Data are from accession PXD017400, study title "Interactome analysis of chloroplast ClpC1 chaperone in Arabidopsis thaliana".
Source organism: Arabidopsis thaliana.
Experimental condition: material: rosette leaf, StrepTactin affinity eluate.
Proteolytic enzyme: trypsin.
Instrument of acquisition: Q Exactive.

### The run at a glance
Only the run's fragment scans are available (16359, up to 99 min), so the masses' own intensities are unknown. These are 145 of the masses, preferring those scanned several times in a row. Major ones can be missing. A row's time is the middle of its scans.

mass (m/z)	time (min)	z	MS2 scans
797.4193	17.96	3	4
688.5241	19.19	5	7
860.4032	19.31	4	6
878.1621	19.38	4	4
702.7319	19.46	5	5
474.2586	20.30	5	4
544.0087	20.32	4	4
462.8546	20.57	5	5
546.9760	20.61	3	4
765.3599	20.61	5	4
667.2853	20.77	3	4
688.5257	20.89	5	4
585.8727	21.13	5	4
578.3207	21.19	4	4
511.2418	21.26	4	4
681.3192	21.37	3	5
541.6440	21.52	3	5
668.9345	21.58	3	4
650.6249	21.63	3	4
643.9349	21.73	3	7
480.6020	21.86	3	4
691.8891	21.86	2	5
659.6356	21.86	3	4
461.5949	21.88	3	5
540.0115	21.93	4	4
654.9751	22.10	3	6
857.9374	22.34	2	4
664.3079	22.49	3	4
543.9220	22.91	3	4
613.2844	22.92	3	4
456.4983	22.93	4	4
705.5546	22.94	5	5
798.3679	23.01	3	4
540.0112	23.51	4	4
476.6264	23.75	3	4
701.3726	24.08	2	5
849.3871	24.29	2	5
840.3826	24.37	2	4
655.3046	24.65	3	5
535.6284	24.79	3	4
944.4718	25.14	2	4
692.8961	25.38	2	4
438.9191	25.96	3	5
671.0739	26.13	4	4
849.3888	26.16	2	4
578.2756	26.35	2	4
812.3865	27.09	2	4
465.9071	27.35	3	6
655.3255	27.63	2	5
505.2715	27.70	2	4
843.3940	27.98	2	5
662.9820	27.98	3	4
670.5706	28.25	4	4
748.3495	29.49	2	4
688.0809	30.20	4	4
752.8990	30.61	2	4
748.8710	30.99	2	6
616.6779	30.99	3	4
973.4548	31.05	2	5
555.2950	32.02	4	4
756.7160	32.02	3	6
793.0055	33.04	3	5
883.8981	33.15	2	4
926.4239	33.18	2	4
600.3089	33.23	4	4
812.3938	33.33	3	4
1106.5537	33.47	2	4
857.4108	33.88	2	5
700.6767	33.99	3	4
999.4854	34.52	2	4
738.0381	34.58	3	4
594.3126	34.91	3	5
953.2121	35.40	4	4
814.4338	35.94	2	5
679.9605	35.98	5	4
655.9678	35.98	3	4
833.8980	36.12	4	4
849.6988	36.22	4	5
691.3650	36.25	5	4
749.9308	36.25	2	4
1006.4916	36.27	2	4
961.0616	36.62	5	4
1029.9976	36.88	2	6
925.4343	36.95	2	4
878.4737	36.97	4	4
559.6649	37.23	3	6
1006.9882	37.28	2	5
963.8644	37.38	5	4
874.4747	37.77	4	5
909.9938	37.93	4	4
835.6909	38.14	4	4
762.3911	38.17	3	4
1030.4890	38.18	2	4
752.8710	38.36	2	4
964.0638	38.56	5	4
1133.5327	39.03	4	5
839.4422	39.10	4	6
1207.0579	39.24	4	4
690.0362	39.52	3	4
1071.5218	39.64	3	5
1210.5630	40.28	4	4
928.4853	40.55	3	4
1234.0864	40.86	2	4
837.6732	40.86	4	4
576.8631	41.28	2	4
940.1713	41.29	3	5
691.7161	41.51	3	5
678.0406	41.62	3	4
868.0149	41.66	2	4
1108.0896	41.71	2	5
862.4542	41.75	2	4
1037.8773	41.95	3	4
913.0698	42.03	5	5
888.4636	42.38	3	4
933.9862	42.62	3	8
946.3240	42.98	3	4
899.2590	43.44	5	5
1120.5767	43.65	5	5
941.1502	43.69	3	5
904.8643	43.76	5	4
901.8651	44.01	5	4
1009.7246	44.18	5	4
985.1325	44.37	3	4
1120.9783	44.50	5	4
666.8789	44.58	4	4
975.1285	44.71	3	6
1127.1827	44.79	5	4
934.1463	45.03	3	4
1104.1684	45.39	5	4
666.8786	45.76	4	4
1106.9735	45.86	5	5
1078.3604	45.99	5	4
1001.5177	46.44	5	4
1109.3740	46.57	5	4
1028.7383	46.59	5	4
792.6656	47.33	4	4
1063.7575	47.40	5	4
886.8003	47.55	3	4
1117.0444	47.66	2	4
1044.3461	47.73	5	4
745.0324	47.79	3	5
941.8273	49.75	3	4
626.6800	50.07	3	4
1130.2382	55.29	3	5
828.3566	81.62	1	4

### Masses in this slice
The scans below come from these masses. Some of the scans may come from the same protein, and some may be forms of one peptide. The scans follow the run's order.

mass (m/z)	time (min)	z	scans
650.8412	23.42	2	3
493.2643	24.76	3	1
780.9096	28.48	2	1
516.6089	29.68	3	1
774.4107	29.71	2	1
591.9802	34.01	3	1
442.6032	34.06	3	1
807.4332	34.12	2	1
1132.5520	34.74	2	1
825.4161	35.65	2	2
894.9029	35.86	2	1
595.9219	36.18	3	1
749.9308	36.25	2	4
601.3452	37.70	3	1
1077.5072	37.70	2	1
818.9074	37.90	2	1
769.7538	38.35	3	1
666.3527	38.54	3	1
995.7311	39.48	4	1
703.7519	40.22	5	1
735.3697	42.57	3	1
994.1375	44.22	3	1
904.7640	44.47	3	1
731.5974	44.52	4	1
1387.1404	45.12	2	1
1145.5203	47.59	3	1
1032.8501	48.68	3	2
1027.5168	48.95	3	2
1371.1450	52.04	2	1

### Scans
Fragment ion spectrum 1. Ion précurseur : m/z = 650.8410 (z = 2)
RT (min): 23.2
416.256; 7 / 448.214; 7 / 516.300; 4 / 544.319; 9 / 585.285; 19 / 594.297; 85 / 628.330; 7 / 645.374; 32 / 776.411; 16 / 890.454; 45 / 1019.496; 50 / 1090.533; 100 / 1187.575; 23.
Fragment matches: 544.32 y4; 645.37 y5; 776.41 y6; 890.45 y7; 1019.50 y8; 1090.53 y9; 1187.58 y10; 594.30 y10++
Putative peptide: LPAENMTQQIR
Match confidence: near certain, 99%
Source protein: Expressed protein (PDE331, Q9ZU48)

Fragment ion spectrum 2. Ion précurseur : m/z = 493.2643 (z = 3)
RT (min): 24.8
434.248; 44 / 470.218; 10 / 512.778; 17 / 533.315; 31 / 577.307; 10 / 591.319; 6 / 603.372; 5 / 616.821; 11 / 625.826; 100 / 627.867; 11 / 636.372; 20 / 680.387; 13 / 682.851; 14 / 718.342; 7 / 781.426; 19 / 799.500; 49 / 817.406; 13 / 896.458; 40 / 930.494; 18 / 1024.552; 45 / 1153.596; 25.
Fragment matches: 434.25 y3; 533.32 y4; 680.39 y5; 781.43 y6; 896.46 y7; 1024.55 y8; 512.78 y8++; 1153.60 y9; 577.31 y9++; 625.83 y10++; 682.85 y11++; 616.82 y10-H2O++; 718.34 int(PEKDTF)
Putative peptide: LNPEKDTFVLC[+71.0371]K
Match confidence: likely, 75%
Source protein: Rhodanese-like/PpiC domain-containing protein 12, chloroplastic (At5g19370, Q93WI0), if the peptide is right

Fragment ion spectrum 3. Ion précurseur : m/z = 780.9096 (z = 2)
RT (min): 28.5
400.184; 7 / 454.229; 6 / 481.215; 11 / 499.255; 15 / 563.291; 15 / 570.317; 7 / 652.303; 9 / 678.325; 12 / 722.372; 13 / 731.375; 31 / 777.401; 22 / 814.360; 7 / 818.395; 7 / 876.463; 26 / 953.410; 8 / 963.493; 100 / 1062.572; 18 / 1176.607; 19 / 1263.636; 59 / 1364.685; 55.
Fragment matches: 563.29 y4; 678.33 y5; 777.40 y6; 876.46 y7; 963.49 y8; 1062.57 y9; 1176.61 y10; 1263.64 y11; 1364.69 y12; 731.38 y13++; 499.26 b5; 722.37 y13-H2O++; 400.18 int(PTSN)
Putative peptide: VPTSNVSVVDLTC[+57.0215]R[+14.0157]
Match confidence: likely, 70%
Not ruled out: VPTSNVSVVD[+14.0157]LTC[+57.0215]R [long shot, 15%]
These differ only in where the modification sits.
Source protein: Glyceraldehyde-3-phosphate dehydrogenase GAPCP1, chloroplastic (GAPCP1, Q9SAJ6)

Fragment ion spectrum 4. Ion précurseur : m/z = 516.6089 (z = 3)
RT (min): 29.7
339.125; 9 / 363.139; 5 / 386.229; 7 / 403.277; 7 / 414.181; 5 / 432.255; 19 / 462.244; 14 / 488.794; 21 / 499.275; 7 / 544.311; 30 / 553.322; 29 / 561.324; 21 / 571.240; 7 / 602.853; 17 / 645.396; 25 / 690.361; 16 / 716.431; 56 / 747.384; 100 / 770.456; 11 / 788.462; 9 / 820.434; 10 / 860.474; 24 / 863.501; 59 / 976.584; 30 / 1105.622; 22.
Fragment matches: 645.40 y5; 716.43 y6; 863.50 y7; 432.26 y7++; 976.58 y8; 488.79 y8++; 1105.62 y9; 553.32 y9++; 602.85 y10++; 544.31 y9-H2O++
Putative peptide: NNDVELFAELQKK
Match confidence: near certain, 99%
Source protein: Rhodanese-like/PpiC domain-containing protein 12, chloroplastic (At5g19370, Q93WI0)

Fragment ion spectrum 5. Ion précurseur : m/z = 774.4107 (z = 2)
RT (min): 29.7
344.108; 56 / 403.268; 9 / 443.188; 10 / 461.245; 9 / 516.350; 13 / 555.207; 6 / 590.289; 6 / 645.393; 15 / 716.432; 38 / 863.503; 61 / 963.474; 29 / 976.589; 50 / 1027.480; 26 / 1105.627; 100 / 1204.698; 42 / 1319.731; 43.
Same neutral mass as scan 4, at another charge and at about the same time. Shared peaks include scan 4's y5, y6, y7, y8 and y9.
Fragment matches: 403.27 y3; 516.35 y4; 645.39 y5; 716.43 y6; 863.50 y7; 976.59 y8; 1105.63 y9; 1204.70 y10; 1319.73 y11; 443.19 b4; 555.21 b5-NH3
Putative peptide: NNDVELFAELQKK
Match confidence: near certain, 99%
Source protein: Rhodanese-like/PpiC domain-containing protein 12, chloroplastic (At5g19370, Q93WI0)

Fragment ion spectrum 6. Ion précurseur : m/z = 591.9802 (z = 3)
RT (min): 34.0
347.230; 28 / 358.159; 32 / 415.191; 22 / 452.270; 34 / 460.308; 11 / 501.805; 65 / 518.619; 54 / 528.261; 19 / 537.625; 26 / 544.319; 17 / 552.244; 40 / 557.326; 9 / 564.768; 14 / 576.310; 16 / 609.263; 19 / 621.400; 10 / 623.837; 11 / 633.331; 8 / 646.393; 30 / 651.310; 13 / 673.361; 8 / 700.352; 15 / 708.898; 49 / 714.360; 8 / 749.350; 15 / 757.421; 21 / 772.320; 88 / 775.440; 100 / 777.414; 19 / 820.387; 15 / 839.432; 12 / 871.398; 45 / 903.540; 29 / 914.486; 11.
Fragment matches: 347.23 y3; 460.31 y4; 646.39 y5; 775.44 y6; 903.54 y7; 452.27 y7++; 501.81 y8++; 623.84 y10++; 708.90 y12++; 777.41 y13++; 518.62 y13+++; 537.63 y14+++; 528.26 b5; 772.32 b7; 871.40 b8; 564.77 b10++; 714.36 b12++; 757.42 y6-H2O; 358.16 int(IED)
Putative peptide: YGHGIEDVKEWILSK
Match confidence: near certain, 99%
Source protein: GTPase ERA-like, chloroplastic (At5g66470, Q8VZ74)

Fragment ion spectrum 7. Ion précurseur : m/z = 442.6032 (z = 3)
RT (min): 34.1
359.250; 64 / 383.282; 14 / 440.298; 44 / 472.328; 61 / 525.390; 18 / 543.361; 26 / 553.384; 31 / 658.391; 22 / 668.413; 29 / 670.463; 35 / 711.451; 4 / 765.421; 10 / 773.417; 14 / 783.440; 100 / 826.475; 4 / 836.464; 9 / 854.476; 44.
Fragment matches: 472.33 y4; 543.36 y5; 658.39 y6; 773.42 y7; 383.28 b3; 440.30 b4; 553.38 b5; 668.41 b6; 783.44 b7; 854.48 b8; 765.42 b7-H2O; 836.46 b8-H2O; 525.39 a5
Putative peptide: RLLGLDDALALR
Match confidence: near certain, 99%
Source protein: Expressed protein (PDE331, Q9ZU48)

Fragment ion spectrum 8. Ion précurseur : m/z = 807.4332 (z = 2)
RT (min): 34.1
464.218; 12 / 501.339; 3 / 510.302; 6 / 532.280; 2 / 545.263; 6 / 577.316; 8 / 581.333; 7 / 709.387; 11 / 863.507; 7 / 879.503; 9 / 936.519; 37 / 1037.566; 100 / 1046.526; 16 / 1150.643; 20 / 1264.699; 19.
Fragment matches: 510.30 y4; 581.33 y5; 709.39 y6; 879.50 y8; 936.52 y9; 1037.57 y10; 1150.64 y11; 1264.70 y12; 464.22 b4
Putative peptide: SVYNITGGIQAYSLK
Match confidence: near certain, 99%
Source protein: Rhodanese-like/PpiC domain-containing protein 12, chloroplastic (At5g19370, Q93WI0)

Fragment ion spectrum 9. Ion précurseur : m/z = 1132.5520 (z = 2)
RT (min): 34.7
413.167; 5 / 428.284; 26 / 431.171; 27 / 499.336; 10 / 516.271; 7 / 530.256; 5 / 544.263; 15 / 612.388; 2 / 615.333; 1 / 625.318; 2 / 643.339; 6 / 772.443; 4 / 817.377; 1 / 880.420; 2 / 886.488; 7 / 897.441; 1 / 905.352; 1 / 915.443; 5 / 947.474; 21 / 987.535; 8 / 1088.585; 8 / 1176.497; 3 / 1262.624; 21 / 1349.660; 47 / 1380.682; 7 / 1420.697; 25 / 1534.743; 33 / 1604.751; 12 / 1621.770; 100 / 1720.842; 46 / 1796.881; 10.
Fragment matches: 428.28 y4; 772.44 y7; 886.49 y8; 987.54 y9; 1088.59 y10; 1262.62 y11; 1349.66 y12; 1420.70 y13; 1534.74 y14; 1621.77 y15; 1720.84 y16; 544.26 b5; 643.34 b6; 915.44 b9; 1604.75 y15-NH3; 413.17 b4-H2O; 625.32 b6-H2O; 897.44 b9-H2O; 516.27 a5; 615.33 a6
Putative peptide: SDLDIVSNASC[+71.0371]TTNC[+57.0215]LAPLAK
Match confidence: very likely, 90%
Source protein: Glyceraldehyde-3-phosphate dehydrogenase GAPC2, cytosolic (GAPC2, Q9FX54) (or a close relative)

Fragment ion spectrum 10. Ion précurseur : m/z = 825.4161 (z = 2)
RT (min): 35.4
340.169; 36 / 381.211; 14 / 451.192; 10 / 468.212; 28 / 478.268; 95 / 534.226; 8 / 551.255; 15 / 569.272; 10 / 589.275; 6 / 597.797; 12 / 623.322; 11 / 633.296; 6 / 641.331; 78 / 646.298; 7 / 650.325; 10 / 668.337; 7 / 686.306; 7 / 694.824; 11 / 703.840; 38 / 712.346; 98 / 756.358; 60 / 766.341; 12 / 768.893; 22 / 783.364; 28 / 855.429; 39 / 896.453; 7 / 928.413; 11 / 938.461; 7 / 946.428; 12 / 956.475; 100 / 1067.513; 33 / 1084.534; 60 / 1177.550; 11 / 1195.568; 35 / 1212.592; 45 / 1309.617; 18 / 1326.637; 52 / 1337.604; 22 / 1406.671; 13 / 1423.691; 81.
Fragment matches: 381.21 y3; 478.27 y4; 641.33 y5; 756.36 y6; 855.43 y7; 956.48 y8; 1084.53 y9; 1212.59 y10; 1326.64 y11; 1423.69 y12; 712.35 y12++; 768.89 y13++; 623.32 y5-H2O; 938.46 y8-H2O; 1067.51 y9-NH3; 1195.57 y10-NH3; 597.80 y10-H2O++; 1309.62 y11-NH3; 1406.67 y12-NH3; 703.84 y12-NH3++; 569.27 int(PNQQT); 668.34 int(PNQQTV)
Putative peptide: [+42.0106]-ALPNQQTVDYPSFK
Match confidence: near certain, 99%
Source protein: hypothetical protein (AT9943_LOCUS19623, A0A7G2FBV7) (or a close relative)

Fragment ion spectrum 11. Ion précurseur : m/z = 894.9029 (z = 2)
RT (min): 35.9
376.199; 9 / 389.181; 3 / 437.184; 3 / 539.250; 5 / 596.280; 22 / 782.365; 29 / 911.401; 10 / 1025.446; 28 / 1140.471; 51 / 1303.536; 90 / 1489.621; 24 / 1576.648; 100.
Fragment matches: 376.20 y3; 596.28 y5; 782.37 y6; 911.40 y7; 1025.45 y8; 1140.47 y9; 1303.54 y10; 1489.62 y11; 1576.65 y12; 437.18 int(SWY)
Putative peptide: LVSWYDNEWGYSNR
Match confidence: near certain, 99%
Source protein: Glyceraldehyde-3-phosphate dehydrogenase GAPCP1, chloroplastic (GAPCP1, Q9SAJ6) (or a close relative)

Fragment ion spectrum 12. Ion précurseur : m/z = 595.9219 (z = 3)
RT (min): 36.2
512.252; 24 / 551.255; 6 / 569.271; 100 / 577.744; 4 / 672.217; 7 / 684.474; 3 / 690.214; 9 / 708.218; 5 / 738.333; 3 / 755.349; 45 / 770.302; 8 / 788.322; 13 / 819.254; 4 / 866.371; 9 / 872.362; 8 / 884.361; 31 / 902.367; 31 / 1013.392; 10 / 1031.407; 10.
Fragment matches: 512.25 y4; 569.27 y5; 755.35 y6; 788.32 b6; 902.37 b7; 1031.41 b8; 551.26 y5-H2O; 884.36 b7-H2O; 1013.39 b8-H2O
Putative peptide: LVSWYDNEWGYSSR, carrying an aluminium ion in place of three protons (+23.958 Da) at an undetermined site
Match confidence: toss-up, 40%
Source protein: Glyceraldehyde-3-phosphate dehydrogenase GAPC2, cytosolic (GAPC2, Q9FX54) (or a close relative), if the peptide is right

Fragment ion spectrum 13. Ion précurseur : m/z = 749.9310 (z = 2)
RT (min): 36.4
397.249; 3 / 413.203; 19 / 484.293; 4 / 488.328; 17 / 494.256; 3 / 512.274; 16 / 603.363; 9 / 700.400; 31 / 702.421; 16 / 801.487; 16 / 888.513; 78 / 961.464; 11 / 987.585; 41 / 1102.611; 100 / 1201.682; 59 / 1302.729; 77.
Fragment matches: 488.33 y4; 702.42 y6; 801.49 y7; 888.51 y8; 987.59 y9; 1102.61 y10; 1201.68 y11; 1302.73 y12; 700.40 y13++; 397.25 b4; 512.27 b5; 494.26 b5-H2O; 413.20 int(PTVD)
Putative peptide: VPTVDVSVVDLTVR
Match confidence: near certain, 99%
Source protein: Glyceraldehyde-3-phosphate dehydrogenase GAPC2, cytosolic (GAPC2, Q9FX54) (or a close relative)

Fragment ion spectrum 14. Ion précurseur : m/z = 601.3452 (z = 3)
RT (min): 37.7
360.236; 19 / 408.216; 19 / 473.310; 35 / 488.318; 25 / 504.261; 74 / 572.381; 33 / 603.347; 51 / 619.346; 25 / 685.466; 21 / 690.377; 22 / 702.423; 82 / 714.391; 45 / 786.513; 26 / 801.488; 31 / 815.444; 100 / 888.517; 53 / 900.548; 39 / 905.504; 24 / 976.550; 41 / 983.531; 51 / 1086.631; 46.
Compared with scan 13, this peptide measures about 303.17 Da heavier. Shared peaks include scan 13's y4, y6, y7 and y8. Moved by the same mass: that scan's b5 to 815.44 (b7 here).
Fragment matches: 488.32 y4; 603.35 y5; 702.42 y6; 801.49 y7; 888.52 y8; 815.44 b7; 714.39 b13++; 983.53 b9-H2O
Putative peptide: FRVPTVDVSVVDLTVR
Match confidence: very likely, 90%
Source protein: Glyceraldehyde-3-phosphate dehydrogenase GAPC2, cytosolic (GAPC2, Q9FX54) (or a close relative)

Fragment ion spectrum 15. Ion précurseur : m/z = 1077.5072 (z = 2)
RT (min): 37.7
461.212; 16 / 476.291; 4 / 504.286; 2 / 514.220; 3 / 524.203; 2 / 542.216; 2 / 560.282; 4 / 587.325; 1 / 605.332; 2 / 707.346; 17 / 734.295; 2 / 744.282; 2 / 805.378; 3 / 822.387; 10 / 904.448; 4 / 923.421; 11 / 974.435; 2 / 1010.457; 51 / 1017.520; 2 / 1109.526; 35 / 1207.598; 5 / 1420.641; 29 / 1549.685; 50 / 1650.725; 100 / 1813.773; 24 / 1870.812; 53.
Fragment matches: 461.21 y4; 560.28 y5; 707.35 y6; 822.39 y7; 923.42 y8; 1010.46 y9; 1109.53 y10; 1420.64 y13; 1549.69 y14; 1650.73 y15; 1813.77 y16; 1870.81 y17; 504.29 b5; 605.33 b6; 587.33 b6-H2O; 476.29 a5
Putative peptide: GILGYTED[-18.0106]DVVSTDFVGDNR
Match confidence: toss-up, 45%
Not ruled out: GILGYTEDD[-18.0106]VVSTDFVGDNR [toss-up, 45%]
These differ only in where the modification sits.
Source protein: Glyceraldehyde-3-phosphate dehydrogenase GAPC2, cytosolic (GAPC2, Q9FX54) (or a close relative)

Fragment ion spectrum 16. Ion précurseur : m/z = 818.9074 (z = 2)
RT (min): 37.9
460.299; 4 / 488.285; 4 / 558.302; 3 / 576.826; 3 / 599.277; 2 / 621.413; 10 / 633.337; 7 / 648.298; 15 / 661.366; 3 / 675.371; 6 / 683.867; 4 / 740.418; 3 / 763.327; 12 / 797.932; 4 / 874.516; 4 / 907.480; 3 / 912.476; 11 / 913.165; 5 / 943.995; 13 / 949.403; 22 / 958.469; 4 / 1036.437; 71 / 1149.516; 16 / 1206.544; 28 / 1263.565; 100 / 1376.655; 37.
Fragment matches: 648.30 y5; 763.33 y6; 949.40 y7; 1036.44 y8; 1149.52 y9; 1206.54 y10; 1263.57 y11; 1376.66 y12; 488.29 b5
Putative peptide: LFIGGISWDTNEER
Match confidence: near certain, 99%
Source protein: RRM domain-containing protein (C24_LOCUS11950, A0A5S9XA36)

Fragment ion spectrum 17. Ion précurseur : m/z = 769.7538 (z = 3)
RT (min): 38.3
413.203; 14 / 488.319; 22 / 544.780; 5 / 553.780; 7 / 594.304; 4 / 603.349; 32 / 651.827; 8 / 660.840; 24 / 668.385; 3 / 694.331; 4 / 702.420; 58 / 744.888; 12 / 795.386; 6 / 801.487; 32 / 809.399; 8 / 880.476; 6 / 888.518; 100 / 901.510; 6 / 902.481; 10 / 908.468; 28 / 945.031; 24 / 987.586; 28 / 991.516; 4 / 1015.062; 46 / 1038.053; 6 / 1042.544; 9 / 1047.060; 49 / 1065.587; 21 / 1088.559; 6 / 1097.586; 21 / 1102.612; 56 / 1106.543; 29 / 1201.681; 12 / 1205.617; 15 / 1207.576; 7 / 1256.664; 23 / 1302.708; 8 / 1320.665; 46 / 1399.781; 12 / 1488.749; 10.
Against scan 14, this peptide measures about 505.23 Da heavier. The peaks in common include scan 14's y4, y5, y6, y7 and y8. Moved by the same mass: scan 14's b7 to 1320.67 (b12 here).
Fragment matches: 488.32 y4; 603.35 y5; 702.42 y6; 801.49 y7; 888.52 y8; 987.59 y9; 1102.61 y10; 1201.68 y11; 1399.78 y13; 901.51 y16++; 945.03 y17++; 1047.06 y19++; 1097.59 y20++; 809.40 b7; 908.47 b8; 1320.67 b12; 660.84 b12++; 1015.06 y19-CH4SO++; 1038.05 y19-H2O++; 1065.59 y20-CH4SO++; 1088.56 b10-H2O; 544.78 b10-H2O++; 1256.66 b12-CH4SO; 651.83 b12-H2O++; 1488.75 b14-H2O; 744.89 b14-H2O++; 880.48 a8; 413.20 int(PTVD)
Putative peptide: LTGM[+15.9949]SFRVPTVDVSVVDLTVR
Match confidence: near certain, 99%
Source protein: Glyceraldehyde-3-phosphate dehydrogenase GAPC2, cytosolic (GAPC2, Q9FX54) (or a close relative)

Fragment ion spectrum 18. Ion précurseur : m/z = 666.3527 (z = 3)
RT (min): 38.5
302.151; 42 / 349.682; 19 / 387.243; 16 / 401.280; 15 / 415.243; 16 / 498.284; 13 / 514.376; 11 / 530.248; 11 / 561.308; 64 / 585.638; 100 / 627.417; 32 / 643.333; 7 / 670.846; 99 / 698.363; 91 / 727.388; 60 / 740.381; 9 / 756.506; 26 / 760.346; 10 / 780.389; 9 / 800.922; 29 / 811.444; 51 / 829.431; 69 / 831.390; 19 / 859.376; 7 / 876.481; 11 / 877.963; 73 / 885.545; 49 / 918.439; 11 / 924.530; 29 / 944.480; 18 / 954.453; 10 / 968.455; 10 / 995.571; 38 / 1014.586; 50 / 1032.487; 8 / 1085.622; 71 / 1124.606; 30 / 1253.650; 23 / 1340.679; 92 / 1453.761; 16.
Fragment matches: 561.31 y5; 698.36 y6; 349.68 y6++; 811.44 y7; 924.53 y8; 995.57 y9; 498.28 y9++; 1124.61 y10; 1253.65 y11; 1340.68 y12; 670.85 y12++; 1453.76 y13; 727.39 y13++; 800.92 y14++; 829.43 y15++; 877.96 y16++; 585.64 y16+++; 302.15 int(PGF)
Putative peptide: ELPGFISEEALLHGVETR
Match confidence: near certain, 99%
Source protein: hypothetical protein (AT9943_LOCUS17149, A0A7G2F241)

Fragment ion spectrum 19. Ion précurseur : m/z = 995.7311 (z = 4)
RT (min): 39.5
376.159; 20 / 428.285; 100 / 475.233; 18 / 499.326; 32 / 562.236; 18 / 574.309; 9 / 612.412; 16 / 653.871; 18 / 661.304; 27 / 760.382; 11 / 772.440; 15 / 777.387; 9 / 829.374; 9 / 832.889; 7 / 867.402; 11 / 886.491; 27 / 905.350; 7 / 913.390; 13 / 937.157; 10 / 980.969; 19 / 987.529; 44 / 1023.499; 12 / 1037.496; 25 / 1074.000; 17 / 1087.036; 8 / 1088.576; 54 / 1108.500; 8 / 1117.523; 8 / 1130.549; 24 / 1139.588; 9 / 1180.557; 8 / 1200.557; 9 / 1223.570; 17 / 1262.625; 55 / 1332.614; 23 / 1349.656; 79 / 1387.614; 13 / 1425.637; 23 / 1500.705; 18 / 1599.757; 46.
Fragment matches: 428.29 y4; 499.33 y5; 612.41 y6; 772.44 y7; 886.49 y8; 987.53 y9; 1088.58 y10; 1262.63 y11; 1349.66 y12; 562.24 b5; 661.30 b6; 760.38 b7; 1425.64 b13; 1074.00 b19++; 1130.55 b20++; 1223.57 b22++; 1332.61 y12-NH3; 574.31 int(PMFVV)
Putative peptide: DAPMFVVGVNEHEYKSDLDIVSNASC[+71.0371]TTNC[+57.0215]LAPLAK
Match confidence: toss-up, 40%
Source protein: Glyceraldehyde-3-phosphate dehydrogenase GAPC2, cytosolic (GAPC2, Q9FX54) (or a close relative), if the peptide is right

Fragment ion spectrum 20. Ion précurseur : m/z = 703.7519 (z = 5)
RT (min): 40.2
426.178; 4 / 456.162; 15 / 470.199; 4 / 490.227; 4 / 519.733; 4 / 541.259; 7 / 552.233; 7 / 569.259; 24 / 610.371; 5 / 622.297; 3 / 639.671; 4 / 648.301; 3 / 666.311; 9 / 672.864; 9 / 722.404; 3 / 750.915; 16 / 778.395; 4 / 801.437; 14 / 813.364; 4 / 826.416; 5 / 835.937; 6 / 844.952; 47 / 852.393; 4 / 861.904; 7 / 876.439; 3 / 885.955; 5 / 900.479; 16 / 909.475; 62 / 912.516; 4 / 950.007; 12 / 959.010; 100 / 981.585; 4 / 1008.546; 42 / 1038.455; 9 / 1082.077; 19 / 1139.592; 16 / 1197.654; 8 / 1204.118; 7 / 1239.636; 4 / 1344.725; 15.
Fragment matches: 610.37 y6; 981.59 y9; 1197.65 y11; 1344.73 y12; 672.86 y12++; 722.40 y13++; 750.92 y14++; 801.44 y15++; 844.95 y16++; 909.48 y17++; 959.01 y18++; 639.67 y18+++; 1008.55 y19++; 1082.08 y20++; 1139.59 y21++; 569.26 b5; 666.31 b6; 852.39 b7; 1038.46 b9; 900.48 y17-H2O++; 950.01 y18-H2O++; 552.23 b5-NH3; 648.30 b6-H2O; 541.26 a5
Putative peptide: NPEDIPWGEAGADFVVESTGVFTDKDKAAAHLK
Match confidence: near certain, 99%
Source protein: Glyceraldehyde-3-phosphate dehydrogenase GAPC2, cytosolic (GAPC2, Q9FX54)

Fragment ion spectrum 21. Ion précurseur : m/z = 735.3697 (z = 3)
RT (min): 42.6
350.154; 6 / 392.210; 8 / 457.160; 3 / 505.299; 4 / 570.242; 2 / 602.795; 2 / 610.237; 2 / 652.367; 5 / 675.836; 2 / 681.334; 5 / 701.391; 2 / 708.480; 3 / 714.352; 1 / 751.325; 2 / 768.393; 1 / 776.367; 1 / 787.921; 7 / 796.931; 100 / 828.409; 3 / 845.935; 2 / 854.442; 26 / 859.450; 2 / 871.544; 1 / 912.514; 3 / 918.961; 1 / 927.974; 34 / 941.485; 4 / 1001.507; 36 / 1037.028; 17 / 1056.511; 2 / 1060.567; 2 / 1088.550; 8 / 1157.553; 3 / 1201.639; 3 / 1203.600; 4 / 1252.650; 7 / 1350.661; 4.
Fragment matches: 392.21 y4; 505.30 y5; 652.37 y6; 912.51 y8; 1252.65 y11; 796.93 y14++; 854.44 y15++; 927.97 y16++; 1001.51 y17++; 1037.03 y18++; 350.15 b3; 787.92 y14-H2O++; 845.94 y15-NH3++; 918.96 y16-H2O++; 681.33 int(PSRPQD)
Putative peptide: MAFFDPSRPQDFLFISGTK
Match confidence: near certain, 99%
Source protein: ATP sulfurylase 1, chloroplastic (APS1, Q9LIK9)

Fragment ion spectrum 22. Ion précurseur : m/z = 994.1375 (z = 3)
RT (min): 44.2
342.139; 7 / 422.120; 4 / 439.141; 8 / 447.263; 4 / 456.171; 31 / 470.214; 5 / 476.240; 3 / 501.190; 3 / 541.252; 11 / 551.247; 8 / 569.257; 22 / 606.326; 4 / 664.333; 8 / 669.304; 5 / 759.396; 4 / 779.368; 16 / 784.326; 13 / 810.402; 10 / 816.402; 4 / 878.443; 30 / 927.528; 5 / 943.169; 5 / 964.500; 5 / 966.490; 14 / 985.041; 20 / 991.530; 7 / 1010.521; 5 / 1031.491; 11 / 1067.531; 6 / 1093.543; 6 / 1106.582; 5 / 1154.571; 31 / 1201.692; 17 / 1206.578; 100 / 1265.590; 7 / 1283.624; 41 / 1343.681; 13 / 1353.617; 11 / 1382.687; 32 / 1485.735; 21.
Fragment matches: 447.26 y3; 810.40 y6; 966.49 y8; 1067.53 y9; 1154.57 y10; 1283.62 y11; 1382.69 y12; 1206.58 y22++; 456.17 b4; 569.26 b5; 1265.59 y11-H2O; 439.14 b4-NH3; 551.25 b5-H2O
Putative peptide: NPEDIPWGEAGADFVVESTGVFTDK[+57.0215]DK
Match confidence: long shot, 25%
Not ruled out: NPEDIPWGEAGADFVVESTGVFTDKD[+57.0215]K [long shot, 5%]
These differ only in where the modification sits.
Source protein: Glyceraldehyde-3-phosphate dehydrogenase GAPC2, cytosolic (GAPC2, Q9FX54), if the peptide is right

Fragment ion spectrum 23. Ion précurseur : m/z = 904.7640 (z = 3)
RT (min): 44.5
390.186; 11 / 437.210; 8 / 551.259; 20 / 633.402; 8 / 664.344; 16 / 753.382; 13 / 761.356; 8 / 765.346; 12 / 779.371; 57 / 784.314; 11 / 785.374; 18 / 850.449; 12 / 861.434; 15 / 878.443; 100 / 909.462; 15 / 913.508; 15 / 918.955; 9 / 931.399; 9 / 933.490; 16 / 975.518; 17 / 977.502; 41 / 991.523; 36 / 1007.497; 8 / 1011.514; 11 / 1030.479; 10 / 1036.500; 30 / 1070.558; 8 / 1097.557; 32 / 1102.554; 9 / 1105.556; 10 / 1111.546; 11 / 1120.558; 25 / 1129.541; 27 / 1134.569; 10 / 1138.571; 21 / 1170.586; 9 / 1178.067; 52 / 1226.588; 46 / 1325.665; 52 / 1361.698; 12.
Fragment matches: 753.38 y6; 1097.56 y10; 1226.59 y11; 1325.67 y12; 1036.50 y20++; 1129.54 y21++; 1178.07 y22++; 437.21 b4-H2O
Putative peptide: EDIPWGEAGADFVVESTGVFTDKDK
Match confidence: very likely, 90%
Source protein: Glyceraldehyde-3-phosphate dehydrogenase GAPC2, cytosolic (GAPC2, Q9FX54)

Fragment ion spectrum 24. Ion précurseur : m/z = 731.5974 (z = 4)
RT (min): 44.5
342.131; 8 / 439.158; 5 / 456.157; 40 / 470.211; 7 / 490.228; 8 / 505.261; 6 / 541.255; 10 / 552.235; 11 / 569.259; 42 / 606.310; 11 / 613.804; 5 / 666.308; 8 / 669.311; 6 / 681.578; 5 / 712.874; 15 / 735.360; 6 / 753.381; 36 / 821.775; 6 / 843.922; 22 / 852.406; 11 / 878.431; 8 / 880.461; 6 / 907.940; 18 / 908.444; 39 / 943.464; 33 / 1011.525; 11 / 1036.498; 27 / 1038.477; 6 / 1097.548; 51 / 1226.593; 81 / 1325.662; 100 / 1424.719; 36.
Compared with scan 23, this peptide measures about 211.09 Da heavier. Recurring here: that scan's y6, y10, y11, y12 and y20++.
Fragment matches: 505.26 y4; 606.31 y5; 753.38 y6; 1097.55 y10; 1226.59 y11; 613.80 y11++; 1325.66 y12; 1424.72 y13; 712.87 y13++; 843.92 y15++; 907.94 y17++; 943.46 y18++; 1036.50 y20++; 569.26 b5; 666.31 b6; 852.41 b7; 735.36 y6-H2O; 552.24 b5-NH3; 342.13 int(PED); 908.44 y17++ 13C
Putative peptide: NPEDIPWGEAGADFVVESTGVFTDKDK
Match confidence: near certain, 99%
Source protein: Glyceraldehyde-3-phosphate dehydrogenase GAPC2, cytosolic (GAPC2, Q9FX54)

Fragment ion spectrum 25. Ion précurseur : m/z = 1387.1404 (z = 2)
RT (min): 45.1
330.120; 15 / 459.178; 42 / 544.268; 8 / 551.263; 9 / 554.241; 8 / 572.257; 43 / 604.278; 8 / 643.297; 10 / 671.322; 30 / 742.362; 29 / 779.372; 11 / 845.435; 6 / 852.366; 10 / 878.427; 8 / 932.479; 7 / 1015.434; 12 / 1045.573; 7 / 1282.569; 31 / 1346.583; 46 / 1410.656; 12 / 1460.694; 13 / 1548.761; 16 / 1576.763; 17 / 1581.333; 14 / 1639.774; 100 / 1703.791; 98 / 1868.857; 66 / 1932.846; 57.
Fragment matches: 604.28 y4; 852.37 y6; 1015.43 y7; 1346.58 y10; 1703.79 y13; 1932.85 y15; 459.18 b4; 572.26 b5; 671.32 b6; 742.36 b7; 1282.57 y10-CH4SO; 1639.77 y13-CH4SO; 1868.86 y15-CH4SO; 554.24 b5-H2O; 1410.66 b13-NH3
Putative peptide: DDVELVAVNDPFITTEYM[+15.9949]TYM[+15.9949]FK
Match confidence: very likely, 90%
Source protein: Glyceraldehyde-3-phosphate dehydrogenase GAPC2, cytosolic (GAPC2, Q9FX54) (or a close relative)

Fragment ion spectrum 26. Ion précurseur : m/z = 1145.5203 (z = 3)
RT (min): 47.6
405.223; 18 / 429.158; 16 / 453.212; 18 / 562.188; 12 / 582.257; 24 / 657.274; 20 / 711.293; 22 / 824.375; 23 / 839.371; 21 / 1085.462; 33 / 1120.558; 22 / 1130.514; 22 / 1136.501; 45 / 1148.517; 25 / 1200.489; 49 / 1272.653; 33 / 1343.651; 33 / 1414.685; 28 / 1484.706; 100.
Fragment matches: 453.21 y3; 582.26 y4; 711.29 y5; 824.38 y6; 1085.46 y8; 1200.49 y9; 1148.52 b10; 1130.51 b10-H2O; 657.27 int(PSEDLD)
Putative peptide: YQLPSEDLDSLISVTTDEDLDNM[+15.9949]IEEYDR
Match confidence: very likely, 90%
Source protein: Expressed protein (PDE331, Q9ZU48)

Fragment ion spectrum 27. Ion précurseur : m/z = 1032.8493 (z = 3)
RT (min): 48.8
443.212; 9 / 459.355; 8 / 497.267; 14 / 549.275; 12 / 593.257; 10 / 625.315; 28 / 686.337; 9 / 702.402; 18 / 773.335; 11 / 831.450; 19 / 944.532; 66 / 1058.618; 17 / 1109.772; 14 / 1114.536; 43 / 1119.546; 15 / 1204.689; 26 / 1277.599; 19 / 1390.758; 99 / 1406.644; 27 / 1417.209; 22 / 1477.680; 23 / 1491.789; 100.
Fragment matches: 702.40 y6; 831.45 y7; 944.53 y8; 1204.69 y10; 1390.76 y12; 1491.79 y13; 625.32 b5; 1114.54 b10; 1277.60 b11; 1406.64 b12; 1477.68 b13; 1417.21 y25-NH3++; 443.21 int(LEAE)
Putative peptide: VM[+15.9949]IHQPASSFYEAQTGEFILEAEELLK
Match confidence: very likely, 90%
Source protein: Chloroplastic ATP-dependent Clp protease proteolytic subunit 1 (clpP1, P56772)

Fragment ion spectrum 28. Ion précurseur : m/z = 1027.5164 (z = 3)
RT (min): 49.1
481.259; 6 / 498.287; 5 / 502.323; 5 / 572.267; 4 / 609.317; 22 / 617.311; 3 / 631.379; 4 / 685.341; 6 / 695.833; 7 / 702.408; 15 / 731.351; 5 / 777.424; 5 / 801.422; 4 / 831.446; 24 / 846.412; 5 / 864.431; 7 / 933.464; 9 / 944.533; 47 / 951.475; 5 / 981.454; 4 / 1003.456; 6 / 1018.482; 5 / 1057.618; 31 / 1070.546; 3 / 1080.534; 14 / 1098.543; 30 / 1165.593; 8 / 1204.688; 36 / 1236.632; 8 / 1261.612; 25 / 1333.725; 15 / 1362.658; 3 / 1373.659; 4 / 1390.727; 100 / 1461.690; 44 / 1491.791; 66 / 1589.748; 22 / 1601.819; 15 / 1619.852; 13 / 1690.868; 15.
Relative to scan 27, the neutral mass is about 16.00 Da lighter. The peaks in common include scan 27's y6, y7, y8, y10, y12 and y13. Moved by the same mass: that scan's b5 to 609.32, b10 to 1098.54, b11 to 1261.61, b13 to 1461.69.
Fragment matches: 502.32 y4; 631.38 y5; 702.41 y6; 831.45 y7; 944.53 y8; 1057.62 y9; 1204.69 y10; 1333.73 y11; 1390.73 y12; 1491.79 y13; 1619.85 y14; 1690.87 y15; 1236.63 y22++; 481.26 b4; 609.32 b5; 864.43 b8; 951.48 b9; 1098.54 b10; 1261.61 b11; 695.83 b12++; 1461.69 b13; 731.35 b13++; 1589.75 b14; 1601.82 y14-H2O; 801.42 y14-H2O++; 933.46 b9-H2O; 1080.53 b10-H2O; 1003.46 b18-H2O++; 1070.55 a10
Putative peptide: VMIHQPASSFYEAQTGEFILEAEELLK
Match confidence: near certain, 99%
Source protein: Chloroplastic ATP-dependent Clp protease proteolytic subunit 1 (clpP1, P56772)

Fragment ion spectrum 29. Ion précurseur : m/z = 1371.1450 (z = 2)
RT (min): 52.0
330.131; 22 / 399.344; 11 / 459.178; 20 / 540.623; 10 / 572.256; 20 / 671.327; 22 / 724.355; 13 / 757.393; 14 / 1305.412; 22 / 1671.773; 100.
Against scan 25, the neutral mass is about 31.99 Da lighter. Shared peaks include scan 25's b4, b5 and b6. Shifted by that mass: scan 25's y13 to 1671.77.
Fragment matches: 1671.77 y13; 330.13 b3; 459.18 b4; 572.26 b5; 671.33 b6; 724.36 b7-H2O
Putative peptide: DDVELVAVNDPFITTEYMTYMFK
Match confidence: toss-up, 60%
Source protein: Glyceraldehyde-3-phosphate dehydrogenase GAPC2, cytosolic (GAPC2, Q9FX54) (or a close relative), if the peptide is right

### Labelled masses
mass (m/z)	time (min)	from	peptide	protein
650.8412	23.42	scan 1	LPAENMTQQIR	PDE331
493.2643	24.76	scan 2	LNPEKDTFVLC[+71.0371]K (uncertain)	At5g19370, if the peptide is right
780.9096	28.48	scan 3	VPTSNVSVVDLTC[+57.0215]R[+14.0157] (site uncertain)	GAPCP1
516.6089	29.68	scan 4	NNDVELFAELQKK	At5g19370
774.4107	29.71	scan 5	NNDVELFAELQKK	At5g19370
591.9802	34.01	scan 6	YGHGIEDVKEWILSK	At5g66470
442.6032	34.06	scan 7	RLLGLDDALALR	PDE331
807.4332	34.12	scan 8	SVYNITGGIQAYSLK	At5g19370
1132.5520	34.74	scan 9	SDLDIVSNASC[+71.0371]TTNC[+57.0215]LAPLAK	GAPC2 (or a close relative)
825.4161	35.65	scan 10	[+42.0106]-ALPNQQTVDYPSFK	hypothetical protein (A0A7G2FBV7) (or a close relative)
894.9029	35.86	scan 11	LVSWYDNEWGYSNR	GAPCP1 (or a close relative)
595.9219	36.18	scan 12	LVSWYDNEWGYSSR + an aluminium ion in place of three protons (+23.958 Da) (site open) (only a guess)	GAPC2 (or a close relative), if the peptide is right
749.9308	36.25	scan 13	VPTVDVSVVDLTVR	GAPC2 (or a close relative)
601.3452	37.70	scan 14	FRVPTVDVSVVDLTVR	GAPC2 (or a close relative)
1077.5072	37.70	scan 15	GILGYTED[-18.0106]DVVSTDFVGDNR (site uncertain)	GAPC2 (or a close relative)
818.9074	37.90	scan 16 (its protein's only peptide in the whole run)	LFIGGISWDTNEER	RRM domain-containing protein (A0A5S9XA36) (rests on one peptide)
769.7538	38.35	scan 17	LTGM[+15.9949]SFRVPTVDVSVVDLTVR	GAPC2 (or a close relative)
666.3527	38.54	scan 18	ELPGFISEEALLHGVETR	hypothetical protein (A0A7G2F241)
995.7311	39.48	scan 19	DAPMFVVGVNEHEYKSDLDIVSNASC[+71.0371]TTNC[+57.0215]LAPLAK (only a guess)	GAPC2 (or a close relative), if the peptide is right
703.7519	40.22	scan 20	NPEDIPWGEAGADFVVESTGVFTDKDKAAAHLK	GAPC2
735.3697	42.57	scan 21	MAFFDPSRPQDFLFISGTK	APS1
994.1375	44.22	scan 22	NPEDIPWGEAGADFVVESTGVFTDK[+57.0215]DK (only a guess)	GAPC2, if the peptide is right
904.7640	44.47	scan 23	EDIPWGEAGADFVVESTGVFTDKDK	GAPC2
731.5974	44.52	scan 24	NPEDIPWGEAGADFVVESTGVFTDKDK	GAPC2
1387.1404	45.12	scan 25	DDVELVAVNDPFITTEYM[+15.9949]TYM[+15.9949]FK	GAPC2 (or a close relative)
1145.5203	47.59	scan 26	YQLPSEDLDSLISVTTDEDLDNM[+15.9949]IEEYDR	PDE331
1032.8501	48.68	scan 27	VM[+15.9949]IHQPASSFYEAQTGEFILEAEELLK	clpP1
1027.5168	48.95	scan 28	VMIHQPASSFYEAQTGEFILEAEELLK	clpP1
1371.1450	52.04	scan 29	DDVELVAVNDPFITTEYMTYMFK (uncertain)	GAPC2 (or a close relative), if the peptide is right

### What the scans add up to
- Scans 1, 7 and 26: 3 peptides of Expressed protein (PDE331, Q9ZU48). These scans cover residues 133-161, 226-237 and 705-715 of its 720 residues.
- Scans 3 and 11: 2 peptides of Glyceraldehyde-3-phosphate dehydrogenase GAPCP1, chloroplastic (GAPCP1, Q9SAJ6). These scans cover residues 319-332 and 394-407 of its 422 residues. 1 of the peptides could also come from a close relative.
- Scans 4, 5 and 8: 2 peptides of Rhodanese-like/PpiC domain-containing protein 12, chloroplastic (At5g19370, Q93WI0). These scans cover residues 105-117 and 277-291 of its 299 residues. Scan 2 may belong here too.
- Scans 9, 13, 14, 15, 17, 20, 23, 24 and 25: 9 peptides of Glyceraldehyde-3-phosphate dehydrogenase GAPC2, cytosolic (GAPC2, Q9FX54). These scans cover residues 28-50, 85-117, 146-166, 232-252 and 276-295 of its 338 residues. 6 of the peptides could also come from a close relative. Scans 12, 19, 22 and 29 may belong here too.